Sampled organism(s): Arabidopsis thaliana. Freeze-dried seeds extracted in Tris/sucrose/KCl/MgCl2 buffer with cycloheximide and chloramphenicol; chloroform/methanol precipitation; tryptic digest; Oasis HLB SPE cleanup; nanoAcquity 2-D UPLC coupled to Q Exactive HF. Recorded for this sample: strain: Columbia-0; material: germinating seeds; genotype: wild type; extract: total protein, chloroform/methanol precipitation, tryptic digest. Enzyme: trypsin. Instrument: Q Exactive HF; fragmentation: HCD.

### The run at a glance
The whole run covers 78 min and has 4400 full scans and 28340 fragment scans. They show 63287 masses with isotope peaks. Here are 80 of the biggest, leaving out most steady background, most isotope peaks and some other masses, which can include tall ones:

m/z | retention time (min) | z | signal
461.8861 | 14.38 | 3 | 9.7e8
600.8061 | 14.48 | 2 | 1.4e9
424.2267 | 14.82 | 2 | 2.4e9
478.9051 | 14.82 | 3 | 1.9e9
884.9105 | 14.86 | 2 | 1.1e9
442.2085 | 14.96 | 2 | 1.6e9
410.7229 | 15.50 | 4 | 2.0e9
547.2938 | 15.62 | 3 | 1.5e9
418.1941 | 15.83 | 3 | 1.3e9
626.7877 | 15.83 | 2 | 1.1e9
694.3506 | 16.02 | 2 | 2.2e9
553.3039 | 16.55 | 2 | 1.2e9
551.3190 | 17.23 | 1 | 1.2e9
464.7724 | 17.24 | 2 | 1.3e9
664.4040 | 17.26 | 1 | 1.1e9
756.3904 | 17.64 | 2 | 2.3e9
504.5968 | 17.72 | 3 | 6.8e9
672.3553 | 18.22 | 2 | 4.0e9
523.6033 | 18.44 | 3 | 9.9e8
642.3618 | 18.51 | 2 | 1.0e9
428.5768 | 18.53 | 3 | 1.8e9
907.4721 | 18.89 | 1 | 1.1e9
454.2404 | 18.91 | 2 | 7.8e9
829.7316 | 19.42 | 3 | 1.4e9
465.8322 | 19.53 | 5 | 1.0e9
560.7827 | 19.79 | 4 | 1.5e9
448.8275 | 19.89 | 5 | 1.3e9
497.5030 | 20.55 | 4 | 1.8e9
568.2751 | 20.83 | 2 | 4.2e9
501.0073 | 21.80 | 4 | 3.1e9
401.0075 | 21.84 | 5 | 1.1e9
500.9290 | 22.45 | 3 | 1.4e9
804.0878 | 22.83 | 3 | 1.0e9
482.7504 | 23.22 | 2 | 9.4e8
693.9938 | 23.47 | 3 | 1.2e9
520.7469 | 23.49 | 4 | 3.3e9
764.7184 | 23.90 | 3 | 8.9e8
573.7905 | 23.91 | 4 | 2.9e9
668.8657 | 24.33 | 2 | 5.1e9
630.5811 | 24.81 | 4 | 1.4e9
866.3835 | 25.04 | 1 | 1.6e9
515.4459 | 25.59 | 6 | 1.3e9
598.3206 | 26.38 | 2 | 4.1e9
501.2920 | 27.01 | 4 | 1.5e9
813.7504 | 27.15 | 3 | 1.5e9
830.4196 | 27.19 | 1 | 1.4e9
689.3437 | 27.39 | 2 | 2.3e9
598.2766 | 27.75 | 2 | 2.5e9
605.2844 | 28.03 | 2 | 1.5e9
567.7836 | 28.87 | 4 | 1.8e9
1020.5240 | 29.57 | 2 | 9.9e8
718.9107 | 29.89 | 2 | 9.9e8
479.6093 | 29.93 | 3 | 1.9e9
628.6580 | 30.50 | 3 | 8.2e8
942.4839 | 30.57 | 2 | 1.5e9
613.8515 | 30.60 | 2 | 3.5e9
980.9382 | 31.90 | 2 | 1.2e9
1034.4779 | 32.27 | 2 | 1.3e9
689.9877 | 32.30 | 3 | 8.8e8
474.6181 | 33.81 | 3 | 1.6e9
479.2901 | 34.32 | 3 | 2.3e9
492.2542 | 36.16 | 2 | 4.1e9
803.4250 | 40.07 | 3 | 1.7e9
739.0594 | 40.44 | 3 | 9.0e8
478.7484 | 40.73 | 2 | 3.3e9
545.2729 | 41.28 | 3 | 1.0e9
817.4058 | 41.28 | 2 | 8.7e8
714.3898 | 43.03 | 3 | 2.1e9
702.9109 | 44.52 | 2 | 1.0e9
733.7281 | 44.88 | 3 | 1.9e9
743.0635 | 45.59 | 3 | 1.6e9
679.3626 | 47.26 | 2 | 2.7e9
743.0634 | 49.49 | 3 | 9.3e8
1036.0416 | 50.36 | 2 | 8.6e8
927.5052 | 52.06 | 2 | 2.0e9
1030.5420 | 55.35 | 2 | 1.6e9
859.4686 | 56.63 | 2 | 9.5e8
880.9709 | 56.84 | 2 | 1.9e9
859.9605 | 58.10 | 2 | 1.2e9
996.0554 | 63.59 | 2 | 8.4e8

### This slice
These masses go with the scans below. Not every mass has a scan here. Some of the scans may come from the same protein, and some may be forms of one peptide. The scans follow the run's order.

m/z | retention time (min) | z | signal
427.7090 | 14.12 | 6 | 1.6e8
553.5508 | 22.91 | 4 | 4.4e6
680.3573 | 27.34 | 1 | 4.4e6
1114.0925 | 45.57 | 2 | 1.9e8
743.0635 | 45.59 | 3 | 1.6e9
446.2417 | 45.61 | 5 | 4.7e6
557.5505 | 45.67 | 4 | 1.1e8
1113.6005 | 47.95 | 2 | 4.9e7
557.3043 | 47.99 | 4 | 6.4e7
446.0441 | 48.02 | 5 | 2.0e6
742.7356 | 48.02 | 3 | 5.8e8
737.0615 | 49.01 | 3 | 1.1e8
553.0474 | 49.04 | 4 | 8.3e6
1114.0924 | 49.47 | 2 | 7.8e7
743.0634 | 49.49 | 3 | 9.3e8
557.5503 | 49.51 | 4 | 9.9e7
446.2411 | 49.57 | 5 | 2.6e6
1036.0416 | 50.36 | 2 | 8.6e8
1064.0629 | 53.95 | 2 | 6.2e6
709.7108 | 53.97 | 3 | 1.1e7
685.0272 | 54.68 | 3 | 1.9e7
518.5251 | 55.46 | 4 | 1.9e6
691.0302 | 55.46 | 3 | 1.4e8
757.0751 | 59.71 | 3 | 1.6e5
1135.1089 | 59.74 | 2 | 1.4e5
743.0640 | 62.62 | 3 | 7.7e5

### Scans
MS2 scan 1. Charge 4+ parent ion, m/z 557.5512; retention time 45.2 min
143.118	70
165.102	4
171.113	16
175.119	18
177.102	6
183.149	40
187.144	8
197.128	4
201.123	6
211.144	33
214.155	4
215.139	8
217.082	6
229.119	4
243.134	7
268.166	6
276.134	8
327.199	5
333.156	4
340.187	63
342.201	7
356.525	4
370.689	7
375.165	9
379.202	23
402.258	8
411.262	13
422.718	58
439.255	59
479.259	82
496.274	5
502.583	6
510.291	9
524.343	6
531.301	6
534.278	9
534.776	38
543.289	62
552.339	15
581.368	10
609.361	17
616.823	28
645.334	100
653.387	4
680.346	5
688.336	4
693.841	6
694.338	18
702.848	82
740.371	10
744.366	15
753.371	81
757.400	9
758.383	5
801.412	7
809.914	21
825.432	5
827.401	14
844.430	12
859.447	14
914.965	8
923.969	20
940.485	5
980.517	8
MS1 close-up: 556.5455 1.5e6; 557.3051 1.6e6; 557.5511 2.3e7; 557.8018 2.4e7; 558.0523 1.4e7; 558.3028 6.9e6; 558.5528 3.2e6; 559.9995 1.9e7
Matches:
#1 GLPLEVITN[+0.9840]GFQISPEEARR	99%
From: 12S seed storage protein CRA1 (CRA1, P15455)
Fragment assignments:
143.118	70	a2
165.102	4	?
171.113	16	b2
175.119	18	y1
177.102	6	?
183.149	40	internal LP-CO
187.144	8	internal IT-CO
197.128	4	internal IT-H2O
201.123	6	internal IS
211.144	33	internal LP
214.155	4	?
215.139	8	internal IT
217.082	6	internal TN[+0.9840]
229.119	4	internal EV
243.134	7	internal LE
268.166	6	b3
276.134	8	internal FQ
327.199	5	?
333.156	4	internal GFQ
340.187	63	internal PLE
342.201	7	internal LEV
356.525	4	?
370.689	7	y6-NH3++
375.165	9	?
379.202	23	y6++
402.258	8	y3
411.262	13	?
422.718	58	y7++
439.255	59	internal PLEV
479.259	82	y8++
496.274	5	?
502.583	6	y13+++
510.291	9	b5
524.343	6	?
531.301	6	y4
534.278	9	?
534.776	38	y9-NH3++
543.289	62	y9++
552.339	15	internal PLEVI
581.368	10	a6
609.361	17	b6
616.823	28	y10++
645.334	100	y11++
653.387	4	internal PLEVIT
680.346	5	?
688.336	4	?
693.841	6	y12-H2O++
694.338	18	y12-NH3++
702.848	82	y12++
740.371	10	y6-NH3
744.366	15	y13-H2O++
753.371	81	y13++
757.400	9	y6
758.383	5	?
801.412	7	?
809.914	21	y14++
825.432	5	?
827.401	14	y7-NH3
844.430	12	y7
859.447	14	y15++
914.965	8	y16-H2O++
923.969	20	y16++
940.485	5	y8-NH3
980.517	8	y17++

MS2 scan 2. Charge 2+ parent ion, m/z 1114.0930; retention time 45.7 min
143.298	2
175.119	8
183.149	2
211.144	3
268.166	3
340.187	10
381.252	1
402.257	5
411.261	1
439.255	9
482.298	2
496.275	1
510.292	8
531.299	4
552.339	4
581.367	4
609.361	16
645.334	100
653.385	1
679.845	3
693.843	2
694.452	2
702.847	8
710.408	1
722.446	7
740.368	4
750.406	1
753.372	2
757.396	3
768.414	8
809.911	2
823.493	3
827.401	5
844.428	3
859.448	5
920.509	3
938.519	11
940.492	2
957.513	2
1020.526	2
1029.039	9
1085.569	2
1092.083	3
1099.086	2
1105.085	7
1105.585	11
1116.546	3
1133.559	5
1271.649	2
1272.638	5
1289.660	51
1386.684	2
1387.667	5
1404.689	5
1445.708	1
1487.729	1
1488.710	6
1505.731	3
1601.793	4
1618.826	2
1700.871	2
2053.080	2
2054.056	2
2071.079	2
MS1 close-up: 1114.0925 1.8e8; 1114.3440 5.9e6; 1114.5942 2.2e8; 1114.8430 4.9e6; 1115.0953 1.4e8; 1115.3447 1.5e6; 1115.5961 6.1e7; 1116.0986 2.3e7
The same neutral mass as scan 1, at another charge and at about the same time. Shared peaks include scan 1's y4, y6, y7, y11++, y12++, y13++, y14++ and y15++.
Matches:
#1 GLPLEVITN[+0.9840]GFQISPEEARR	99%
From: 12S seed storage protein CRA1 (CRA1, P15455)
Fragment assignments:
143.298	2	?
175.119	8	y1
183.149	2	internal LP-CO
211.144	3	internal LP
268.166	3	b3
340.187	10	internal PLE
381.252	1	b4
402.257	5	y3
411.261	1	?
439.255	9	internal PLEV
482.298	2	a5
496.275	1	?
510.292	8	b5
531.299	4	y4
552.339	4	internal PLEVI
581.367	4	a6
609.361	16	b6
645.334	100	y11++
653.385	1	internal PLEVIT
679.845	3	?
693.843	2	y12-H2O++
694.452	2	a7
702.847	8	y12++
710.408	1	?
722.446	7	b7
740.368	4	y6-NH3
750.406	1	?
753.372	2	y13++
757.396	3	y6
768.414	8	?
809.911	2	y14++
823.493	3	b8
827.401	5	y7-NH3
844.428	3	y7
859.448	5	y15++
920.509	3	b9-H2O
938.519	11	b9
940.492	2	y8-NH3
957.513	2	y8
1020.526	2	y18-NH3++
1029.039	9	y18++
1085.569	2	y9
1092.083	3	?
1099.086	2	?
1105.085	7	prec-H2O++
1105.585	11	prec-NH3++
1116.546	3	?
1133.559	5	?
1271.649	2	y11-H2O
1272.638	5	y11-NH3
1289.660	51	y11
1386.684	2	y12-H2O
1387.667	5	y12-NH3
1404.689	5	y12
1445.708	1	?
1487.729	1	y13-H2O
1488.710	6	y13-NH3
1505.731	3	y13
1601.793	4	y14-NH3
1618.826	2	y14
1700.871	2	y15-NH3
2053.080	2	b19
2054.056	2	?
2071.079	2	?

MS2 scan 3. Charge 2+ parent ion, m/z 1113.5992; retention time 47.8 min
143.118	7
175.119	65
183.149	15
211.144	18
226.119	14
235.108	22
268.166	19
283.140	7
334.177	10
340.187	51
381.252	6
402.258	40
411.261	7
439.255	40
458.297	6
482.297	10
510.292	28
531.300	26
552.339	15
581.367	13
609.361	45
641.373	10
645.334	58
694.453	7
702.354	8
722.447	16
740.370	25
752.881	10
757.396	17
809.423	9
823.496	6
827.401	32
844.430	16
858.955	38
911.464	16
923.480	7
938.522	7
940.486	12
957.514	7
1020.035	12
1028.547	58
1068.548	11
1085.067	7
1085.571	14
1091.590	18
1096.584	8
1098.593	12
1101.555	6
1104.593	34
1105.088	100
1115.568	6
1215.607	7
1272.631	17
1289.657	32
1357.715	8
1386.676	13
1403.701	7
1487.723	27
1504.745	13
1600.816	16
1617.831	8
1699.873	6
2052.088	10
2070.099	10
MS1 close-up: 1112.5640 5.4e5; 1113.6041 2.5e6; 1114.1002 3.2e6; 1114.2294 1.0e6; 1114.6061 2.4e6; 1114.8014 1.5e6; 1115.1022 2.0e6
Relative to scan 2, this peptide measures about 0.99 Da lighter. Shared peaks include scan 2's y3, y4, y6, y7, y8, y9, y11 and y11++. Shifted by that mass, divided by the ion's charge: scan 2's b19 to 2052.088, y12 to 1403.701, y12++ to 702.354, y13 to 1504.745, y13++ to 752.881.
Matches:
#1 GLPLEVITNGFQISPEEARR	99%
From: 12S seed storage protein CRA1 (CRA1, P15455)
Fragment assignments:
143.118	7	a2
175.119	65	y1
183.149	15	internal LP-CO
211.144	18	internal LP
226.119	14	?
235.108	22	?
268.166	19	b3
283.140	7	?
334.177	10	?
340.187	51	internal PLE
381.252	6	b4
402.258	40	y3
411.261	7	?
439.255	40	internal PLEV
458.297	6	?
482.297	10	a5
510.292	28	b5
531.300	26	y4
552.339	15	internal PLEVI
581.367	13	a6
609.361	45	b6
641.373	10	?
645.334	58	y11++
694.453	7	a7
702.354	8	y12++
722.447	16	b7
740.370	25	y6-NH3
752.881	10	y13++
757.396	17	y6
809.423	9	y14++
823.496	6	b8
827.401	32	y7-NH3
844.430	16	y7
858.955	38	y15++
911.464	16	?
923.480	7	y16++
938.522	7	?
940.486	12	y8-NH3
957.514	7	y8
1020.035	12	y18-NH3++
1028.547	58	y18++
1068.548	11	y9-NH3
1085.067	7	?
1085.571	14	y9
1091.590	18	?
1096.584	8	?
1098.593	12	?
1101.555	6	?
1104.593	34	prec-H2O++
1105.088	100	prec-NH3++
1115.568	6	?
1215.607	7	y10-NH3
1272.631	17	y11-NH3
1289.657	32	y11
1357.715	8	?
1386.676	13	y12-NH3
1403.701	7	y12
1487.723	27	y13-NH3
1504.745	13	y13
1600.816	16	y14-NH3
1617.831	8	y14
1699.873	6	y15-NH3
2052.088	10	b19
2070.099	10	?

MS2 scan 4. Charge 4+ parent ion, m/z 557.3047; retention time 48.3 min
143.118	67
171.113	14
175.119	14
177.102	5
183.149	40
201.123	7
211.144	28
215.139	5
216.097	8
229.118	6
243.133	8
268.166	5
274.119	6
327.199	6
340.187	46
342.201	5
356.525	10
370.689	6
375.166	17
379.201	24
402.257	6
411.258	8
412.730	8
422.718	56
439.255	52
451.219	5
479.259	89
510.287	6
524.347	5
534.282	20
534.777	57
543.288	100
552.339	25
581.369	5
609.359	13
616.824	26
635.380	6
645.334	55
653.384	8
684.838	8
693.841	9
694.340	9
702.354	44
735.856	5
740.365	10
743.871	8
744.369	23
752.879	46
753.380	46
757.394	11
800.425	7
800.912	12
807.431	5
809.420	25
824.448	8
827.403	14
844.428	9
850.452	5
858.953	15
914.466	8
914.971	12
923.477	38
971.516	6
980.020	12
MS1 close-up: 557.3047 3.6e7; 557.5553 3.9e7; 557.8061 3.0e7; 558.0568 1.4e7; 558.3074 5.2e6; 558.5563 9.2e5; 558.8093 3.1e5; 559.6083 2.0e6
The same neutral mass as scan 3, at another charge. Shared peaks include scan 3's y6, y7, y11++, y12++, y13++, y14++, y15++ and y16++.
Matches:
#1 GLPLEVITNGFQISPEEARR	99%
From: 12S seed storage protein CRA1 (CRA1, P15455)
Fragment assignments:
143.118	67	a2
171.113	14	b2
175.119	14	y1
177.102	5	?
183.149	40	internal LP-CO
201.123	7	internal IS
211.144	28	internal LP
215.139	5	internal IT
216.097	8	internal TN
229.118	6	internal EV
243.133	8	internal LE
268.166	5	b3
274.119	6	?
327.199	6	?
340.187	46	internal PLE
342.201	5	internal LEV
356.525	10	?
370.689	6	y6-NH3++
375.166	17	?
379.201	24	y6++
402.257	6	y3
411.258	8	?
412.730	8	?
422.718	56	y7++
439.255	52	internal PLEV
451.219	5	?
479.259	89	y8++
510.287	6	b5
524.347	5	?
534.282	20	y9-H2O++
534.777	57	y9-NH3++
543.288	100	y9++
552.339	25	internal PLEVI
581.369	5	a6
609.359	13	b6
616.824	26	y10++
635.380	6	?
645.334	55	y11++
653.384	8	internal PLEVIT
684.838	8	?
693.841	9	y12-NH3++
694.340	9	y12-NH3++ 13C
702.354	44	y12++
735.856	5	?
740.365	10	y6-NH3
743.871	8	y13-H2O++
744.369	23	y13-NH3++
752.879	46	y13++
753.380	46	y13++ 13C
757.394	11	y6
800.425	7	?
800.912	12	y14-NH3++
807.431	5	?
809.420	25	y14++
824.448	8	?
827.403	14	y7-NH3
844.428	9	y7
850.452	5	?
858.953	15	y15++
914.466	8	y16-H2O++
914.971	12	y16-NH3++
923.477	38	y16++
971.516	6	?
980.020	12	y17++

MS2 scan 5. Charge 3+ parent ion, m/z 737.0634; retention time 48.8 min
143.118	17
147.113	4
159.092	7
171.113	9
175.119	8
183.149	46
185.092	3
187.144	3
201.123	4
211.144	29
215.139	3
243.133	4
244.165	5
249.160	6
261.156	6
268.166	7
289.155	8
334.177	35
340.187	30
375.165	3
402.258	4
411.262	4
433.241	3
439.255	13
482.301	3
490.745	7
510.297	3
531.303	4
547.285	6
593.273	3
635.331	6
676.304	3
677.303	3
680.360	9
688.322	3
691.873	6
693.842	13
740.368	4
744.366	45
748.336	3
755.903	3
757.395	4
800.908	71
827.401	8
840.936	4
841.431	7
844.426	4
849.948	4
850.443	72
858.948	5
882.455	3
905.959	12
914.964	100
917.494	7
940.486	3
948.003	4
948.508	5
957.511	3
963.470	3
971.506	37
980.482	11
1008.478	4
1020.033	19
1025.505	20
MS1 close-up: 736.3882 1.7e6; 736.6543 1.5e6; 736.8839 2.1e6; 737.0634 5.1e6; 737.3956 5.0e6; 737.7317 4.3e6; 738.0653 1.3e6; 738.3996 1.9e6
Compared with scan 3, this peptide measures about 17.02 Da lighter. Recurring here: scan 3's b3, b5, y1, y3, y4, y6, y7 and y8. Shifted by that mass, divided by the ion's charge: that scan's y12++ to 693.842, y13++ to 744.366, y14++ to 800.908, y15++ to 850.443, y16++ to 914.964.
Matches:
#1 GLPLEVITN[-17.0265]GFQISPEEARR	50%
#2 GLPLEVITNGFQ[-17.0265]ISPEEARR	20%
The peaks do not settle the modification site.
From: 12S seed storage protein CRA1 (CRA1, P15455), if the peptide is right
Fragment assignments for the leading candidate:
143.118	17	a2
147.113	4	?
159.092	7	?
171.113	9	b2
175.119	8	y1
183.149	46	internal LP-CO
185.092	3	internal SP
187.144	3	internal IT-CO
201.123	4	internal IS
211.144	29	internal LP
215.139	3	internal IT
243.133	4	internal LE
244.165	5	?
249.160	6	?
261.156	6	?
268.166	7	b3
289.155	8	?
334.177	35	?
340.187	30	internal PLE
375.165	3	?
402.258	4	y3
411.262	4	?
433.241	3	?
439.255	13	internal PLEV
482.301	3	a5
490.745	7	?
510.297	3	b5
531.303	4	y4
547.285	6	?
593.273	3	?
635.331	6	?
676.304	3	?
677.303	3	?
680.360	9	y18+++
688.322	3	?
691.873	6	?
693.842	13	y12++
740.368	4	y6-NH3
744.366	45	y13++
748.336	3	?
755.903	3	?
757.395	4	y6
800.908	71	y14++
827.401	8	y7-NH3
840.936	4	?
841.431	7	y15-H2O++
844.426	4	y7
849.948	4	?
850.443	72	y15++
858.948	5	?
882.455	3	?
905.959	12	y16-H2O++
914.964	100	y16++
917.494	7	?
940.486	3	y8-NH3
948.003	4	?
948.508	5	?
957.511	3	y8
963.470	3	?
971.506	37	y17++
980.482	11	?
1008.478	4	?
1020.033	19	y18++
1025.505	20	?

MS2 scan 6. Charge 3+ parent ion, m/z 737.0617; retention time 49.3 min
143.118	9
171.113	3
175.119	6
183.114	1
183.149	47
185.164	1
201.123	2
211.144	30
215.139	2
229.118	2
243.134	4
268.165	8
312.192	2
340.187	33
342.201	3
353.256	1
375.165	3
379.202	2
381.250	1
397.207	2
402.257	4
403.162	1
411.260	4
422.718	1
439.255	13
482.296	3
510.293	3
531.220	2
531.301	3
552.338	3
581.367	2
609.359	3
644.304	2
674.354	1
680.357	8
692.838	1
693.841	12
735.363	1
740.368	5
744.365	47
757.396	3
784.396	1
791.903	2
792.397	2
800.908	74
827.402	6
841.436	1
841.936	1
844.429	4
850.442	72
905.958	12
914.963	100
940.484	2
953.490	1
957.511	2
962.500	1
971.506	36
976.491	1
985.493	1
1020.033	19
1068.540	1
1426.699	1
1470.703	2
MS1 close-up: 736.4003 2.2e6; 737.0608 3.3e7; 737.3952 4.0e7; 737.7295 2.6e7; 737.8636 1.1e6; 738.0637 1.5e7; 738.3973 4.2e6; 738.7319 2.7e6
Compared with scan 3, the neutral mass is about 17.02 Da lighter. The peaks in common include scan 3's b5, b6, y1, y3, y4, y6, y7 and y8. Moved by the same mass, divided by the ion's charge: that scan's y12++ to 693.841, y13++ to 744.365, y14++ to 800.908, y15++ to 850.442, y16++ to 914.963.
Matches:
#1 GLPLEVITN[-17.0265]GFQISPEEARR	55%
#2 GLPLEVITNGFQ[-17.0265]ISPEEARR	15%
The peaks do not settle the modification site.
From: 12S seed storage protein CRA1 (CRA1, P15455), if the peptide is right
Fragment assignments for the leading candidate:
143.118	9	a2
171.113	3	b2
175.119	6	y1
183.114	1	internal IS-H2O
183.149	47	internal LP-CO
185.164	1	?
201.123	2	internal IS
211.144	30	internal LP
215.139	2	internal IT
229.118	2	internal EV
243.134	4	internal LE
268.165	8	b3
312.192	2	?
340.187	33	internal PLE
342.201	3	internal LEV
353.256	1	a4
375.165	3	?
379.202	2	y6++
381.250	1	b4
397.207	2	?
402.257	4	y3
403.162	1	internal TN[-17.0265]GF
411.260	4	?
422.718	1	y7++
439.255	13	internal PLEV
482.296	3	a5
510.293	3	b5
531.220	2	?
531.301	3	y4
552.338	3	internal PLEVI
581.367	2	a6
609.359	3	b6
644.304	2	?
674.354	1	?
680.357	8	y18+++
692.838	1	?
693.841	12	y12++
735.363	1	y13-H2O++
740.368	5	y6-NH3
744.365	47	y13++
757.396	3	y6
784.396	1	?
791.903	2	y14-H2O++
792.397	2	y14-NH3++
800.908	74	y14++
827.402	6	y7-NH3
841.436	1	y15-H2O++
841.936	1	y15-NH3++
844.429	4	y7
850.442	72	y15++
905.958	12	y16-H2O++
914.963	100	y16++
940.484	2	y8-NH3
953.490	1	?
957.511	2	y8
962.500	1	y17-H2O++
971.506	36	y17++
976.491	1	?
985.493	1	?
1020.033	19	y18++
1068.540	1	y9-NH3
1426.699	1	?
1470.703	2	y13-NH3

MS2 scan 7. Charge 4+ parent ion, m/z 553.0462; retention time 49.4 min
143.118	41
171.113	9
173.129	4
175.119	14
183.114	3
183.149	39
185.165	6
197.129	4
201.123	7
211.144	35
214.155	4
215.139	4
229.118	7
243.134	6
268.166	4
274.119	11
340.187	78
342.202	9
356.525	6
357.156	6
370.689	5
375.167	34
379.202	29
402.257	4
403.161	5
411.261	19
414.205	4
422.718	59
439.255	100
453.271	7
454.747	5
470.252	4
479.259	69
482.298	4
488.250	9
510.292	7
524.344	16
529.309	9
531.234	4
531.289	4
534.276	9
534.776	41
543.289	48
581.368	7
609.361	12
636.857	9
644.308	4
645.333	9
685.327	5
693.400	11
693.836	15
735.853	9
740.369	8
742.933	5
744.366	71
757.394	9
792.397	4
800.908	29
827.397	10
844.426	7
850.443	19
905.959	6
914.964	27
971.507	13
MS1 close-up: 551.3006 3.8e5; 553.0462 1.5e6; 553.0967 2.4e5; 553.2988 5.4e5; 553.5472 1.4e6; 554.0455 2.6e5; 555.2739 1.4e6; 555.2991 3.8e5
Against scan 3, the neutral mass is about 17.03 Da lighter. Recurring here: that scan's b3, b5, b6, y1, y3, y6, y7 and y11++. Shifted by that mass, divided by the ion's charge: scan 3's y12++ to 693.836, y13++ to 744.366, y14++ to 800.908, y15++ to 850.443, y16++ to 914.964.
Matches:
#1 GLPLEVITN[-17.0265]GFQISPEEARR	75%
From: 12S seed storage protein CRA1 (CRA1, P15455), if the peptide is right
Fragment assignments:
143.118	41	a2
171.113	9	b2
173.129	4	internal IS-CO
175.119	14	y1
183.114	3	internal IS-H2O
183.149	39	internal LP-CO
185.165	6	?
197.129	4	internal IT-H2O
201.123	7	internal IS
211.144	35	internal LP
214.155	4	?
215.139	4	internal IT
229.118	7	internal EV
243.134	6	internal LE
268.166	4	b3
274.119	11	?
340.187	78	internal PLE
342.202	9	internal LEV
356.525	6	?
357.156	6	?
370.689	5	y6-NH3++
375.167	34	?
379.202	29	y6++
402.257	4	y3
403.161	5	internal TN[-17.0265]GF
411.261	19	?
414.205	4	y7-NH3++
422.718	59	y7++
439.255	100	internal PLEV
453.271	7	internal LPLE
454.747	5	?
470.252	4	y8-H2O++
479.259	69	y8++
482.298	4	a5
488.250	9	?
510.292	7	b5
524.344	16	?
529.309	9	?
531.234	4	?
531.289	4	?
534.276	9	y14+++
534.776	41	y9-NH3++
543.289	48	y9++
581.368	7	a6
609.361	12	b6
636.857	9	?
644.308	4	?
645.333	9	y11++
685.327	5	y12-NH3++
693.400	11	?
693.836	15	y12++
735.853	9	y13-NH3++
740.369	8	y6-NH3
742.933	5	?
744.366	71	y13++
757.394	9	y6
792.397	4	y14-NH3++
800.908	29	y14++
827.397	10	y7-NH3
844.426	7	y7
850.443	19	y15++
905.959	6	y16-H2O++
914.964	27	y16++
971.507	13	y17++

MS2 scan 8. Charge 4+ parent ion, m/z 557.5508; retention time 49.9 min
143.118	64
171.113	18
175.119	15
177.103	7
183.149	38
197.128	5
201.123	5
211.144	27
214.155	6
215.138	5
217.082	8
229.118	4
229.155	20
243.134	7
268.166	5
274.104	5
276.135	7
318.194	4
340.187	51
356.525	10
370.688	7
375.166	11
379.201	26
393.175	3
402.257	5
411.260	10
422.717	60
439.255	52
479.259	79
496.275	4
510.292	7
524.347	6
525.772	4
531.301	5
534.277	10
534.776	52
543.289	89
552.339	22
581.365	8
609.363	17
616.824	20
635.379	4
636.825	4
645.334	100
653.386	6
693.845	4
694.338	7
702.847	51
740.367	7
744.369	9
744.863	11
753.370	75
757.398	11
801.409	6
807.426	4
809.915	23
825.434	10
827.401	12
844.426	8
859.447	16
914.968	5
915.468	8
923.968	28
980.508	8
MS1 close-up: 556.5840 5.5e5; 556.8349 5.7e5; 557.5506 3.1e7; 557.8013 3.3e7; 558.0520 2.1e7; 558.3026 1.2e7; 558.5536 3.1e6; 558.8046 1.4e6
Same precursor as scan 1, but 5 min later. Recurring here: that scan's y10++, y11++, y12++, y13++, y14++, y15++, y16++ and y17++.
Matches:
#1 GLPLEVITN[+0.9840]GFQISPEEARR	99%
From: 12S seed storage protein CRA1 (CRA1, P15455)
Fragment assignments:
143.118	64	a2
171.113	18	b2
175.119	15	y1
177.103	7	?
183.149	38	internal LP-CO
197.128	5	internal IT-H2O
201.123	5	internal IS
211.144	27	internal LP
214.155	6	?
215.138	5	internal IT
217.082	8	internal TN[+0.9840]
229.118	4	internal EV
229.155	20	?
243.134	7	internal LE
268.166	5	b3
274.104	5	internal TN[+0.9840]G
276.135	7	internal FQ
318.194	4	?
340.187	51	internal PLE
356.525	10	?
370.688	7	y6-NH3++
375.166	11	?
379.201	26	y6++
393.175	3	?
402.257	5	y3
411.260	10	?
422.717	60	y7++
439.255	52	internal PLEV
479.259	79	y8++
496.275	4	?
510.292	7	b5
524.347	6	?
525.772	4	?
531.301	5	y4
534.277	10	?
534.776	52	y9-NH3++
543.289	89	y9++
552.339	22	internal PLEVI
581.365	8	a6
609.363	17	b6
616.824	20	y10++
635.379	4	?
636.825	4	y11-NH3++
645.334	100	y11++
653.386	6	internal PLEVIT
693.845	4	y12-H2O++
694.338	7	y12-NH3++
702.847	51	y12++
740.367	7	y6-NH3
744.369	9	y13-H2O++
744.863	11	y13-NH3++
753.370	75	y13++
757.398	11	y6
801.409	6	?
807.426	4	?
809.915	23	y14++
825.434	10	?
827.401	12	y7-NH3
844.426	8	y7
859.447	16	y15++
914.968	5	y16-H2O++
915.468	8	y16-H2O++ 13C
923.968	28	y16++
980.508	8	y17++

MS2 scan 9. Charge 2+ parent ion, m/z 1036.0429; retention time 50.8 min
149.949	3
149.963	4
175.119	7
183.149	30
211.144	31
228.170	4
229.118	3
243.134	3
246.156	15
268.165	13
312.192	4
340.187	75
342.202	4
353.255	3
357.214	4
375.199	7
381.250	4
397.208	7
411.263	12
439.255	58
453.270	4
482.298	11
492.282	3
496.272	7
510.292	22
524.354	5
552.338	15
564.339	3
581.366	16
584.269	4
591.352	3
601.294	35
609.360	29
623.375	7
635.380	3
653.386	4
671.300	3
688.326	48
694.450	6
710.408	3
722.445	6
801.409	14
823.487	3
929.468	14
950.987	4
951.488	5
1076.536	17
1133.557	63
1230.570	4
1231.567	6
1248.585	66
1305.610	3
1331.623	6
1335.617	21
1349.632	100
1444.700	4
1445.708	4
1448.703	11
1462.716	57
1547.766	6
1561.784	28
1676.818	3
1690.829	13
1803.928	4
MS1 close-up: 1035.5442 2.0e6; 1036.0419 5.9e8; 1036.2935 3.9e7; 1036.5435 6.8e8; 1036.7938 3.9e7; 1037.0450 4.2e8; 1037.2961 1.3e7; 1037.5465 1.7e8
Relative to scan 2, the neutral mass is about 156.10 Da lighter. Recurring here: that scan's b3, b4, b5, b6, b7, b8 and y1. Moved by the same mass: scan 2's y3 to 246.156 (y2 here), y4 to 375.199 (y3 here), y6 to 601.294 (y5 here), y7 to 688.326 (y6 here), y8 to 801.409 (y7 here).
Matches:
#1 GLPLEVITN[+0.9840]GFQISPEEAR	99%
From: 12S seed storage protein CRA1 (CRA1, P15455)
Fragment assignments:
149.949	3	?
149.963	4	?
175.119	7	y1
183.149	30	internal LP-CO
211.144	31	internal LP
228.170	4	?
229.118	3	internal EV
243.134	3	internal LE
246.156	15	y2
268.165	13	b3
312.192	4	?
340.187	75	internal PLE
342.202	4	internal LEV
353.255	3	a4
357.214	4	?
375.199	7	y3
381.250	4	b4
397.208	7	?
411.263	12	?
439.255	58	internal PLEV
453.270	4	internal LPLE
482.298	11	a5
492.282	3	b5-H2O
496.272	7	?
510.292	22	b5
524.354	5	?
552.338	15	internal PLEVI
564.339	3	?
581.366	16	a6
584.269	4	y5-NH3
591.352	3	b6-H2O
601.294	35	y5
609.360	29	b6
623.375	7	?
635.380	3	?
653.386	4	internal PLEVIT
671.300	3	y6-NH3
688.326	48	y6
694.450	6	a7
710.408	3	?
722.445	6	b7
801.409	14	y7
823.487	3	b8
929.468	14	y8
950.987	4	y17++
951.488	5	y17++ 13C
1076.536	17	y9
1133.557	63	y10
1230.570	4	y11-H2O
1231.567	6	y11-NH3
1248.585	66	y11
1305.610	3	?
1331.623	6	y12-H2O
1335.617	21	?
1349.632	100	y12
1444.700	4	y13-H2O
1445.708	4	y13-H2O 13C
1448.703	11	?
1462.716	57	y13
1547.766	6	?
1561.784	28	y14
1676.818	3	?
1690.829	13	y15
1803.928	4	?

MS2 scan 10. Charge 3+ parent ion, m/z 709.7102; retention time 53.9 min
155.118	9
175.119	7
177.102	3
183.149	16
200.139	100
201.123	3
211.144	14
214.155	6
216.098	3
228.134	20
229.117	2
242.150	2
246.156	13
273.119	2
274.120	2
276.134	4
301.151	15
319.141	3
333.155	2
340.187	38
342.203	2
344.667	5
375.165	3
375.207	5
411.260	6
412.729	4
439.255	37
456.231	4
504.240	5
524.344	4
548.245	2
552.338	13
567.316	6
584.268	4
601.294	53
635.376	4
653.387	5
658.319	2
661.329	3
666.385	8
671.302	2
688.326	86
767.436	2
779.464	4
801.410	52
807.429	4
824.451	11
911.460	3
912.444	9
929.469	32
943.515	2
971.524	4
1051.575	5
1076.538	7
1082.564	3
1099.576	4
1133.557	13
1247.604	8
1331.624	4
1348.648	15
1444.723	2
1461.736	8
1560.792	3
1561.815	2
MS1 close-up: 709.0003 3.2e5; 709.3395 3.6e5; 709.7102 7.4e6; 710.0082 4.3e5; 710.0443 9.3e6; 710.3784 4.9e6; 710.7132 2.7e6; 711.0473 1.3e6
Relative to scan 9, this peptide measures about 56.04 Da heavier. Recurring here: scan 9's y1, y2, y5, y6, y7, y8, y9 and y10.
Matches:
#1 [+57.0215]-GLPLEVITNGFQISPEEAR	65%
From: 12S seed storage protein CRA1 (CRA1, P15455), if the peptide is right
Fragment assignments:
155.118	9	?
175.119	7	y1
177.102	3	?
183.149	16	internal LP-CO
200.139	100	a2
201.123	3	internal IS
211.144	14	internal LP
214.155	6	internal QI-CO
216.098	3	internal TN
228.134	20	b2
229.117	2	internal EV
242.150	2	internal QI
246.156	13	y2
273.119	2	internal TNG
274.120	2	?
276.134	4	internal FQ
301.151	15	y5++
319.141	3	internal NGF
333.155	2	internal GFQ
340.187	38	internal PLE
342.203	2	internal LEV
344.667	5	y6++
375.165	3	?
375.207	5	?
411.260	6	?
412.729	4	?
439.255	37	internal PLEV
456.231	4	y8-H2O++
504.240	5	y4
524.344	4	?
548.245	2	?
552.338	13	internal PLEVI
567.316	6	b5
584.268	4	y5-NH3
601.294	53	y5
635.376	4	?
653.387	5	internal PLEVIT
658.319	2	?
661.329	3	?
666.385	8	b6
671.302	2	y6-NH3
688.326	86	y6
767.436	2	?
779.464	4	b7
801.410	52	y7
807.429	4	?
824.451	11	?
911.460	3	y8-H2O
912.444	9	y8-NH3
929.469	32	y8
943.515	2	?
971.524	4	?
1051.575	5	b10
1076.538	7	y9
1082.564	3	?
1099.576	4	?
1133.557	13	y10
1247.604	8	y11
1331.624	4	y12-NH3
1348.648	15	y12
1444.723	2	?
1461.736	8	y13
1560.792	3	y14
1561.815	2	?

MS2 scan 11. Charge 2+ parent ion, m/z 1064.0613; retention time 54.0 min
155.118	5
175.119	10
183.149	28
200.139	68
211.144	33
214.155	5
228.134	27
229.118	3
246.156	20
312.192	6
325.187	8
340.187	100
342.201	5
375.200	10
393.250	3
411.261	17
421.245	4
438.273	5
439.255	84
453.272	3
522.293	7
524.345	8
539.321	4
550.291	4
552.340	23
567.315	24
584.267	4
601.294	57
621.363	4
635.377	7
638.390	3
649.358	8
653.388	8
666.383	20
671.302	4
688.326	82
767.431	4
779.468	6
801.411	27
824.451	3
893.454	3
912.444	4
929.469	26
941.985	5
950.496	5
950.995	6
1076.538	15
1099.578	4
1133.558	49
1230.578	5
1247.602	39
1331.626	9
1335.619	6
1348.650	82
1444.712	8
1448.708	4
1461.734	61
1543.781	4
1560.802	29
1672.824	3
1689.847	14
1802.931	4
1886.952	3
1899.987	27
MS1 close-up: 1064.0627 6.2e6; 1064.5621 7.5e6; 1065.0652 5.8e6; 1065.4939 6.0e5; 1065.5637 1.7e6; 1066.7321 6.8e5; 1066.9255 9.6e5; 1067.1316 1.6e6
Matches:
#1 [+57.0215]-GLPLEVITNGFQISPEEAR	45%
From: 12S seed storage protein CRA1 (CRA1, P15455), if the peptide is right
Fragment assignments:
155.118	5	?
175.119	10	y1
183.149	28	internal LP-CO
200.139	68	a2
211.144	33	internal LP
214.155	5	?
228.134	27	b2
229.118	3	internal EV
246.156	20	y2
312.192	6	?
325.187	8	b3
340.187	100	internal PLE
342.201	5	internal LEV
375.200	10	y3
393.250	3	?
411.261	17	?
421.245	4	?
438.273	5	b4
439.255	84	internal PLEV
453.272	3	internal LPLE
522.293	7	?
524.345	8	?
539.321	4	a5
550.291	4	?
552.340	23	internal PLEVI
567.315	24	b5
584.267	4	y5-NH3
601.294	57	y5
621.363	4	?
635.377	7	?
638.390	3	a6
649.358	8	?
653.388	8	internal PLEVIT
666.383	20	b6
671.302	4	y6-NH3
688.326	82	y6
767.431	4	?
779.468	6	b7
801.411	27	y7
824.451	3	?
893.454	3	y16-NH3++
912.444	4	y8-NH3
929.469	26	y8
941.985	5	y17-NH3++
950.496	5	y17++
950.995	6	y17++ 13C
1076.538	15	y9
1099.578	4	?
1133.558	49	y10
1230.578	5	y11-NH3
1247.602	39	y11
1331.626	9	y12-NH3
1335.619	6	?
1348.650	82	y12
1444.712	8	y13-NH3
1448.708	4	?
1461.734	61	y13
1543.781	4	y14-NH3
1560.802	29	y14
1672.824	3	y15-NH3
1689.847	14	y15
1802.931	4	y16
1886.952	3	?
1899.987	27	y17

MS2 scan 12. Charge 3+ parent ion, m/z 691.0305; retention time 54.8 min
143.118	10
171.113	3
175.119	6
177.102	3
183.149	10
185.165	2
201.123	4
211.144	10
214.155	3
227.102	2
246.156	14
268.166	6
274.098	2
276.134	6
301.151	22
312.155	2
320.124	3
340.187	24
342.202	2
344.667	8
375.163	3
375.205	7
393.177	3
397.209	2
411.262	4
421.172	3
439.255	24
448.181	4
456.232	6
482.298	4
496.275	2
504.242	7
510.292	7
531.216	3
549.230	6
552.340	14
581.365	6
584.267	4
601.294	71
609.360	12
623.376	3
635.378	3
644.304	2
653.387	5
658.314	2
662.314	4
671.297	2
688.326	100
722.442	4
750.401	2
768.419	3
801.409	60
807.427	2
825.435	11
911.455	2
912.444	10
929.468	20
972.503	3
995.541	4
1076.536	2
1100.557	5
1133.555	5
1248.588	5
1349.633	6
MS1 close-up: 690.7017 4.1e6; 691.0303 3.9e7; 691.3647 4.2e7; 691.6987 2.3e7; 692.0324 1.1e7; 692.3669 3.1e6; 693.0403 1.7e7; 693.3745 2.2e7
The same neutral mass as scan 9, at another charge, but 4 min later. Shared peaks include scan 9's y5, y6, y7, y8, y9, y10, y11 and y12.
Matches:
#1 GLPLEVITN[+0.9840]GFQISPEEAR	99%
From: 12S seed storage protein CRA1 (CRA1, P15455)
Fragment assignments:
143.118	10	a2
171.113	3	b2
175.119	6	y1
177.102	3	?
183.149	10	internal LP-CO
185.165	2	?
201.123	4	internal IS
211.144	10	internal LP
214.155	3	?
227.102	2	internal PE
246.156	14	y2
268.166	6	b3
274.098	2	?
276.134	6	internal FQ
301.151	22	y5++
312.155	2	?
320.124	3	internal N[+0.9840]GF
340.187	24	internal PLE
342.202	2	internal LEV
344.667	8	y6++
375.163	3	?
375.205	7	?
393.177	3	?
397.209	2	?
411.262	4	?
421.172	3	internal TN[+0.9840]GF
439.255	24	internal PLEV
448.181	4	internal N[+0.9840]GFQ
456.232	6	y8-H2O++
482.298	4	a5
496.275	2	?
504.242	7	y4
510.292	7	b5
531.216	3	?
549.230	6	?
552.340	14	internal PLEVI
581.365	6	a6
584.267	4	y5-NH3
601.294	71	y5
609.360	12	b6
623.376	3	?
635.378	3	?
644.304	2	?
653.387	5	internal PLEVIT
658.314	2	?
662.314	4	?
671.297	2	y6-NH3
688.326	100	y6
722.442	4	b7
750.401	2	?
768.419	3	?
801.409	60	y7
807.427	2	?
825.435	11	?
911.455	2	y8-H2O
912.444	10	y8-NH3
929.468	20	y8
972.503	3	?
995.541	4	b10
1076.536	2	y9
1100.557	5	?
1133.555	5	y10
1248.588	5	y11
1349.633	6	y12

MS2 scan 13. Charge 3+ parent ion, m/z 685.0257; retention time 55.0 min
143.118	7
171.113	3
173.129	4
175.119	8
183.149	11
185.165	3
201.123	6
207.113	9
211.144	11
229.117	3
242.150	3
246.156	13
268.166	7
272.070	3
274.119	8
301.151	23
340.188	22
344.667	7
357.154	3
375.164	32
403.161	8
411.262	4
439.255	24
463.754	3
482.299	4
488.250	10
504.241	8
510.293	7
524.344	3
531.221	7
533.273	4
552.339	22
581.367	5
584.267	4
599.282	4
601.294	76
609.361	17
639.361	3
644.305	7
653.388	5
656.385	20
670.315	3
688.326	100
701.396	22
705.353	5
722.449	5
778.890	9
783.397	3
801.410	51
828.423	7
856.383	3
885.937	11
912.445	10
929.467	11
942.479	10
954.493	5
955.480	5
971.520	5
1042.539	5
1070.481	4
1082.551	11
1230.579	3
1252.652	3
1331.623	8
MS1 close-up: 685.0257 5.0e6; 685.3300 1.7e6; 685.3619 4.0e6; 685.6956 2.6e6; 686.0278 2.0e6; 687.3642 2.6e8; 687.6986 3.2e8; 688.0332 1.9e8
Against scan 12, this peptide measures about 18.01 Da lighter. The peaks in common include scan 12's y2, y4, y5, y5++, y6, y6++, y7 and y8. Moved by the same mass: that scan's y11 to 1230.579, y12 to 1331.623.
Matches:
#1 GLPLEVITN[-17.0265]GFQISPEEAR	70%
From: 12S seed storage protein CRA1 (CRA1, P15455), if the peptide is right
Fragment assignments:
143.118	7	a2
171.113	3	b2
173.129	4	internal IS-CO
175.119	8	y1
183.149	11	internal LP-CO
185.165	3	?
201.123	6	internal IS
207.113	9	?
211.144	11	internal LP
229.117	3	internal EV
242.150	3	internal QI
246.156	13	y2
268.166	7	b3
272.070	3	?
274.119	8	?
301.151	23	y5++
340.188	22	internal PLE
344.667	7	y6++
357.154	3	?
375.164	32	?
403.161	8	internal TN[-17.0265]GF
411.262	4	?
439.255	24	internal PLEV
463.754	3	?
482.299	4	a5
488.250	10	?
504.241	8	y4
510.293	7	b5
524.344	3	?
531.221	7	?
533.273	4	?
552.339	22	internal PLEVI
581.367	5	a6
584.267	4	y5-NH3
599.282	4	?
601.294	76	y5
609.361	17	b6
639.361	3	?
644.305	7	?
653.388	5	internal PLEVIT
656.385	20	?
670.315	3	y6-H2O
688.326	100	y6
701.396	22	?
705.353	5	?
722.449	5	b7
778.890	9	?
783.397	3	y7-H2O
801.410	51	y7
828.423	7	?
856.383	3	?
885.937	11	?
912.445	10	y8-NH3
929.467	11	y8
942.479	10	?
954.493	5	?
955.480	5	?
971.520	5	?
1042.539	5	?
1070.481	4	?
1082.551	11	?
1230.579	3	y11
1252.652	3	b12
1331.623	8	y12

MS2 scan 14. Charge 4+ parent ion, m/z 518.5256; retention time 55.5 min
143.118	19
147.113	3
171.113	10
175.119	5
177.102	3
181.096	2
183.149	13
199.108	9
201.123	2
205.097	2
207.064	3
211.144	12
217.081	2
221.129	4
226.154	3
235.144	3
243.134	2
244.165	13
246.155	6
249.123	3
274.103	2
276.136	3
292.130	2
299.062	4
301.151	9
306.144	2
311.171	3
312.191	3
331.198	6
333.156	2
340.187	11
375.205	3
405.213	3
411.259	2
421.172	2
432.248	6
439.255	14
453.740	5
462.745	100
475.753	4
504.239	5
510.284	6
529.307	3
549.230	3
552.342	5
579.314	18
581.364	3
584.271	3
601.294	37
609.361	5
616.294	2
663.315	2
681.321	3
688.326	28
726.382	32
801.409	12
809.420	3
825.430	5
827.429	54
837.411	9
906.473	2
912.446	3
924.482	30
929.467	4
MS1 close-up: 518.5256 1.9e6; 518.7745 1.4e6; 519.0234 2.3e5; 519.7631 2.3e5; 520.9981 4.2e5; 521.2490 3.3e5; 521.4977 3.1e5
Same neutral mass as scan 9, at another charge, but 5 min later. Shared peaks include scan 9's b6, y1, y2, y5, y6, y7 and y8.
Matches:
#1 GLPLEVITN[+0.9840]GFQISPEEAR	85%
From: 12S seed storage protein CRA1 (CRA1, P15455)
Fragment assignments:
143.118	19	a2
147.113	3	?
171.113	10	b2
175.119	5	y1
177.102	3	?
181.096	2	?
183.149	13	?
199.108	9	?
201.123	2	?
205.097	2	?
207.064	3	?
211.144	12	?
217.081	2	?
221.129	4	?
226.154	3	?
235.144	3	?
243.134	2	?
244.165	13	?
246.155	6	y2
249.123	3	?
274.103	2	internal TN[+0.9840]G
276.136	3	?
292.130	2	?
299.062	4	?
301.151	9	y5++
306.144	2	?
311.171	3	?
312.191	3	?
331.198	6	?
333.156	2	internal GFQ
340.187	11	internal PLE
375.205	3	?
405.213	3	?
411.259	2	?
421.172	2	internal TN[+0.9840]GF
432.248	6	?
439.255	14	internal PLEV
453.740	5	?
462.745	100	?
475.753	4	?
504.239	5	y4
510.284	6	?
529.307	3	?
549.230	3	?
552.342	5	internal PLEVI
579.314	18	?
581.364	3	a6
584.271	3	y5-NH3
601.294	37	y5
609.361	5	b6
616.294	2	?
663.315	2	?
681.321	3	?
688.326	28	y6
726.382	32	?
801.409	12	y7
809.420	3	?
825.430	5	?
827.429	54	?
837.411	9	y15-NH3++
906.473	2	?
912.446	3	y8-NH3
924.482	30	?
929.467	4	y8

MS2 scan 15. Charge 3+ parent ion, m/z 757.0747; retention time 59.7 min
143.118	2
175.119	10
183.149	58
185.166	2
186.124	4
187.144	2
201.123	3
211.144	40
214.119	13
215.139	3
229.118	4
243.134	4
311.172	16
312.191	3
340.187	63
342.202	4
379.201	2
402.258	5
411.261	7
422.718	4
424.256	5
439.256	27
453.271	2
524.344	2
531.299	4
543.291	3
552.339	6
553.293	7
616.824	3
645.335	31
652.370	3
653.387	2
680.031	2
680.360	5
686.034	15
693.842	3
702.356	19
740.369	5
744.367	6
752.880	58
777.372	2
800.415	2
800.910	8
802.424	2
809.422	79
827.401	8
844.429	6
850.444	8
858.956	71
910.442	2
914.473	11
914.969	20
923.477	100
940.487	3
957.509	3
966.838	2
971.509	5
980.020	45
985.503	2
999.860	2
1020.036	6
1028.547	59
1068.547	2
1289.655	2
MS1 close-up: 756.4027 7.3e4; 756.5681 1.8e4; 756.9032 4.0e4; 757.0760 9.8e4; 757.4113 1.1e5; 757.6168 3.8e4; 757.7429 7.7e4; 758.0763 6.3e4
Compared with scan 4, the neutral mass is about 43.01 Da heavier. Recurring here: that scan's y10++, y11++, y12++, y13++, y14++, y15++, y16++ and y17++. Moved by the same mass: scan 4's b2 to 214.119, b3 to 311.172, b5 to 553.293, b6 to 652.370.
Matches:
#1 [+43.0058]-GLPLEVITNGFQISPEEARR	85%
From: 12S seed storage protein CRA1 (CRA1, P15455)
Fragment assignments:
143.118	2	?
175.119	10	y1
183.149	58	internal LP-CO
185.166	2	?
186.124	4	a2
187.144	2	internal IT-CO
201.123	3	internal IS
211.144	40	internal LP
214.119	13	b2
215.139	3	internal IT
229.118	4	internal EV
243.134	4	internal LE
311.172	16	b3
312.191	3	?
340.187	63	internal PLE
342.202	4	internal LEV
379.201	2	y6++
402.258	5	y3
411.261	7	?
422.718	4	y7++
424.256	5	b4
439.256	27	internal PLEV
453.271	2	internal LPLE
524.344	2	?
531.299	4	y4
543.291	3	y9++
552.339	6	internal PLEVI
553.293	7	b5
616.824	3	y10++
645.335	31	y11++
652.370	3	b6
653.387	2	internal PLEVIT
680.031	2	?
680.360	5	?
686.034	15	y18+++
693.842	3	y12-NH3++
702.356	19	y12++
740.369	5	y6-NH3
744.367	6	y13-NH3++
752.880	58	y13++
777.372	2	?
800.415	2	y14-H2O++
800.910	8	y14-NH3++
802.424	2	?
809.422	79	y14++
827.401	8	y7-NH3
844.429	6	y7
850.444	8	y15-NH3++
858.956	71	y15++
910.442	2	?
914.473	11	y16-H2O++
914.969	20	y16-NH3++
923.477	100	y16++
940.487	3	y8-NH3
957.509	3	y8
966.838	2	?
971.509	5	y17-NH3++
980.020	45	y17++
985.503	2	?
999.860	2	?
1020.036	6	y18-NH3++
1028.547	59	y18++
1068.547	2	y9-NH3
1289.655	2	y11

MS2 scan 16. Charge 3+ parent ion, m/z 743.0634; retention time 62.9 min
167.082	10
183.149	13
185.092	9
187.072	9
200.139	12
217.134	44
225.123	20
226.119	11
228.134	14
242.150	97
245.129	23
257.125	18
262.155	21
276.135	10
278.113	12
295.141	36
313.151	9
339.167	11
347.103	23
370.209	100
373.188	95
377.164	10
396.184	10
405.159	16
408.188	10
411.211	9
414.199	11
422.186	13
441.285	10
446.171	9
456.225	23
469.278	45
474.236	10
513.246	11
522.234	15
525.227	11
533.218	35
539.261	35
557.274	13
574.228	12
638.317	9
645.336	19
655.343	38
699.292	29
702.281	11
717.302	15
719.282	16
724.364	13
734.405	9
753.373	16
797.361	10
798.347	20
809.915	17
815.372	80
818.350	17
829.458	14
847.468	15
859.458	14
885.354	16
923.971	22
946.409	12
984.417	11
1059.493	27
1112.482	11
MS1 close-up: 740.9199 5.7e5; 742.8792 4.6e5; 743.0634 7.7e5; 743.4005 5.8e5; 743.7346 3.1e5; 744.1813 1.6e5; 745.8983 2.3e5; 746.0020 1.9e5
Same neutral mass as scan 2, at another charge, but 17 min later. Shared peaks include scan 2's y11++, y13++ and y14++.
Matches:
#1 GLPLEVITN[+0.9840]GFQISPEEARR	80%
From: 12S seed storage protein CRA1 (CRA1, P15455), if the peptide is right
Fragment assignments:
167.082	10	?
183.149	13	?
185.092	9	?
187.072	9	?
200.139	12	?
217.134	44	?
225.123	20	?
226.119	11	?
228.134	14	?
242.150	97	?
245.129	23	?
257.125	18	?
262.155	21	?
276.135	10	?
278.113	12	?
295.141	36	?
313.151	9	?
339.167	11	?
347.103	23	?
370.209	100	?
373.188	95	?
377.164	10	?
396.184	10	?
405.159	16	?
408.188	10	?
411.211	9	?
414.199	11	?
422.186	13	?
441.285	10	?
446.171	9	?
456.225	23	?
469.278	45	?
474.236	10	?
513.246	11	?
522.234	15	?
525.227	11	?
533.218	35	?
539.261	35	?
557.274	13	?
574.228	12	?
638.317	9	?
645.336	19	y11++
655.343	38	?
699.292	29	?
702.281	11	?
717.302	15	?
719.282	16	?
724.364	13	?
734.405	9	?
753.373	16	y13++
797.361	10	?
798.347	20	?
809.915	17	y14++
815.372	80	?
818.350	17	?
829.458	14	?
847.468	15	?
859.458	14	?
885.354	16	?
923.971	22	y16++
946.409	12	?
984.417	11	?
1059.493	27	?
1112.482	11	?

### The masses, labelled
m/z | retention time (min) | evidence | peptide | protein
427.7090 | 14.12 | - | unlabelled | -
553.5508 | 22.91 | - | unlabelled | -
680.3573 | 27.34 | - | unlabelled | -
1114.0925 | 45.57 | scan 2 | GLPLEVITN[+0.9840]GFQISPEEARR | CRA1
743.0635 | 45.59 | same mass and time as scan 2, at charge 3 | GLPLEVITN[+0.9840]GFQISPEEARR | CRA1
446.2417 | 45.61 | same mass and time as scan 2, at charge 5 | GLPLEVITN[+0.9840]GFQISPEEARR | CRA1
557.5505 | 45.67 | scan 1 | GLPLEVITN[+0.9840]GFQISPEEARR | CRA1
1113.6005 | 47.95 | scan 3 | GLPLEVITNGFQISPEEARR | CRA1
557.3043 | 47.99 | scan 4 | GLPLEVITNGFQISPEEARR | CRA1
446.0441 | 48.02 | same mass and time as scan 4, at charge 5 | GLPLEVITNGFQISPEEARR | CRA1
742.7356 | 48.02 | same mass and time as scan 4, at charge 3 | GLPLEVITNGFQISPEEARR | CRA1
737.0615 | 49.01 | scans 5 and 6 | GLPLEVITN[-17.0265]GFQISPEEARR (uncertain) | CRA1, if the peptide is right
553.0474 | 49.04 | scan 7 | GLPLEVITN[-17.0265]GFQISPEEARR (uncertain) | CRA1, if the peptide is right
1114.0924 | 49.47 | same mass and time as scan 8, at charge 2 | GLPLEVITN[+0.9840]GFQISPEEARR | CRA1
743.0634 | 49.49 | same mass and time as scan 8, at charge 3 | GLPLEVITN[+0.9840]GFQISPEEARR | CRA1
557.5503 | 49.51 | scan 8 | GLPLEVITN[+0.9840]GFQISPEEARR | CRA1
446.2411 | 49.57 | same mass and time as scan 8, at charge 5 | GLPLEVITN[+0.9840]GFQISPEEARR | CRA1
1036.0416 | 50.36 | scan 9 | GLPLEVITN[+0.9840]GFQISPEEAR | CRA1
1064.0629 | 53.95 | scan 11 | [+57.0215]-GLPLEVITNGFQISPEEAR (only a guess) | CRA1, if the peptide is right
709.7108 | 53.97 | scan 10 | [+57.0215]-GLPLEVITNGFQISPEEAR (uncertain) | CRA1, if the peptide is right
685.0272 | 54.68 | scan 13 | GLPLEVITN[-17.0265]GFQISPEEAR (uncertain) | CRA1, if the peptide is right
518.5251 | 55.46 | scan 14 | GLPLEVITN[+0.9840]GFQISPEEAR | CRA1
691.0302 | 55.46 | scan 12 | GLPLEVITN[+0.9840]GFQISPEEAR | CRA1
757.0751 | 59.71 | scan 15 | [+43.0058]-GLPLEVITNGFQISPEEARR | CRA1
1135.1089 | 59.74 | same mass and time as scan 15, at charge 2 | [+43.0058]-GLPLEVITNGFQISPEEARR | CRA1
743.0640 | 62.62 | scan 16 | GLPLEVITN[+0.9840]GFQISPEEARR (uncertain) | CRA1, if the peptide is right

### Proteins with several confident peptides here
- Scans 1, 2, 3, 4, 8, 9, 12, 14 and 15: 2 peptides of 12S seed storage protein CRA1 (CRA1, P15455). These scans cover residues 426-445 of its 472 residues. Scans 5, 6, 7, 10, 11, 13 and 16 may belong here too.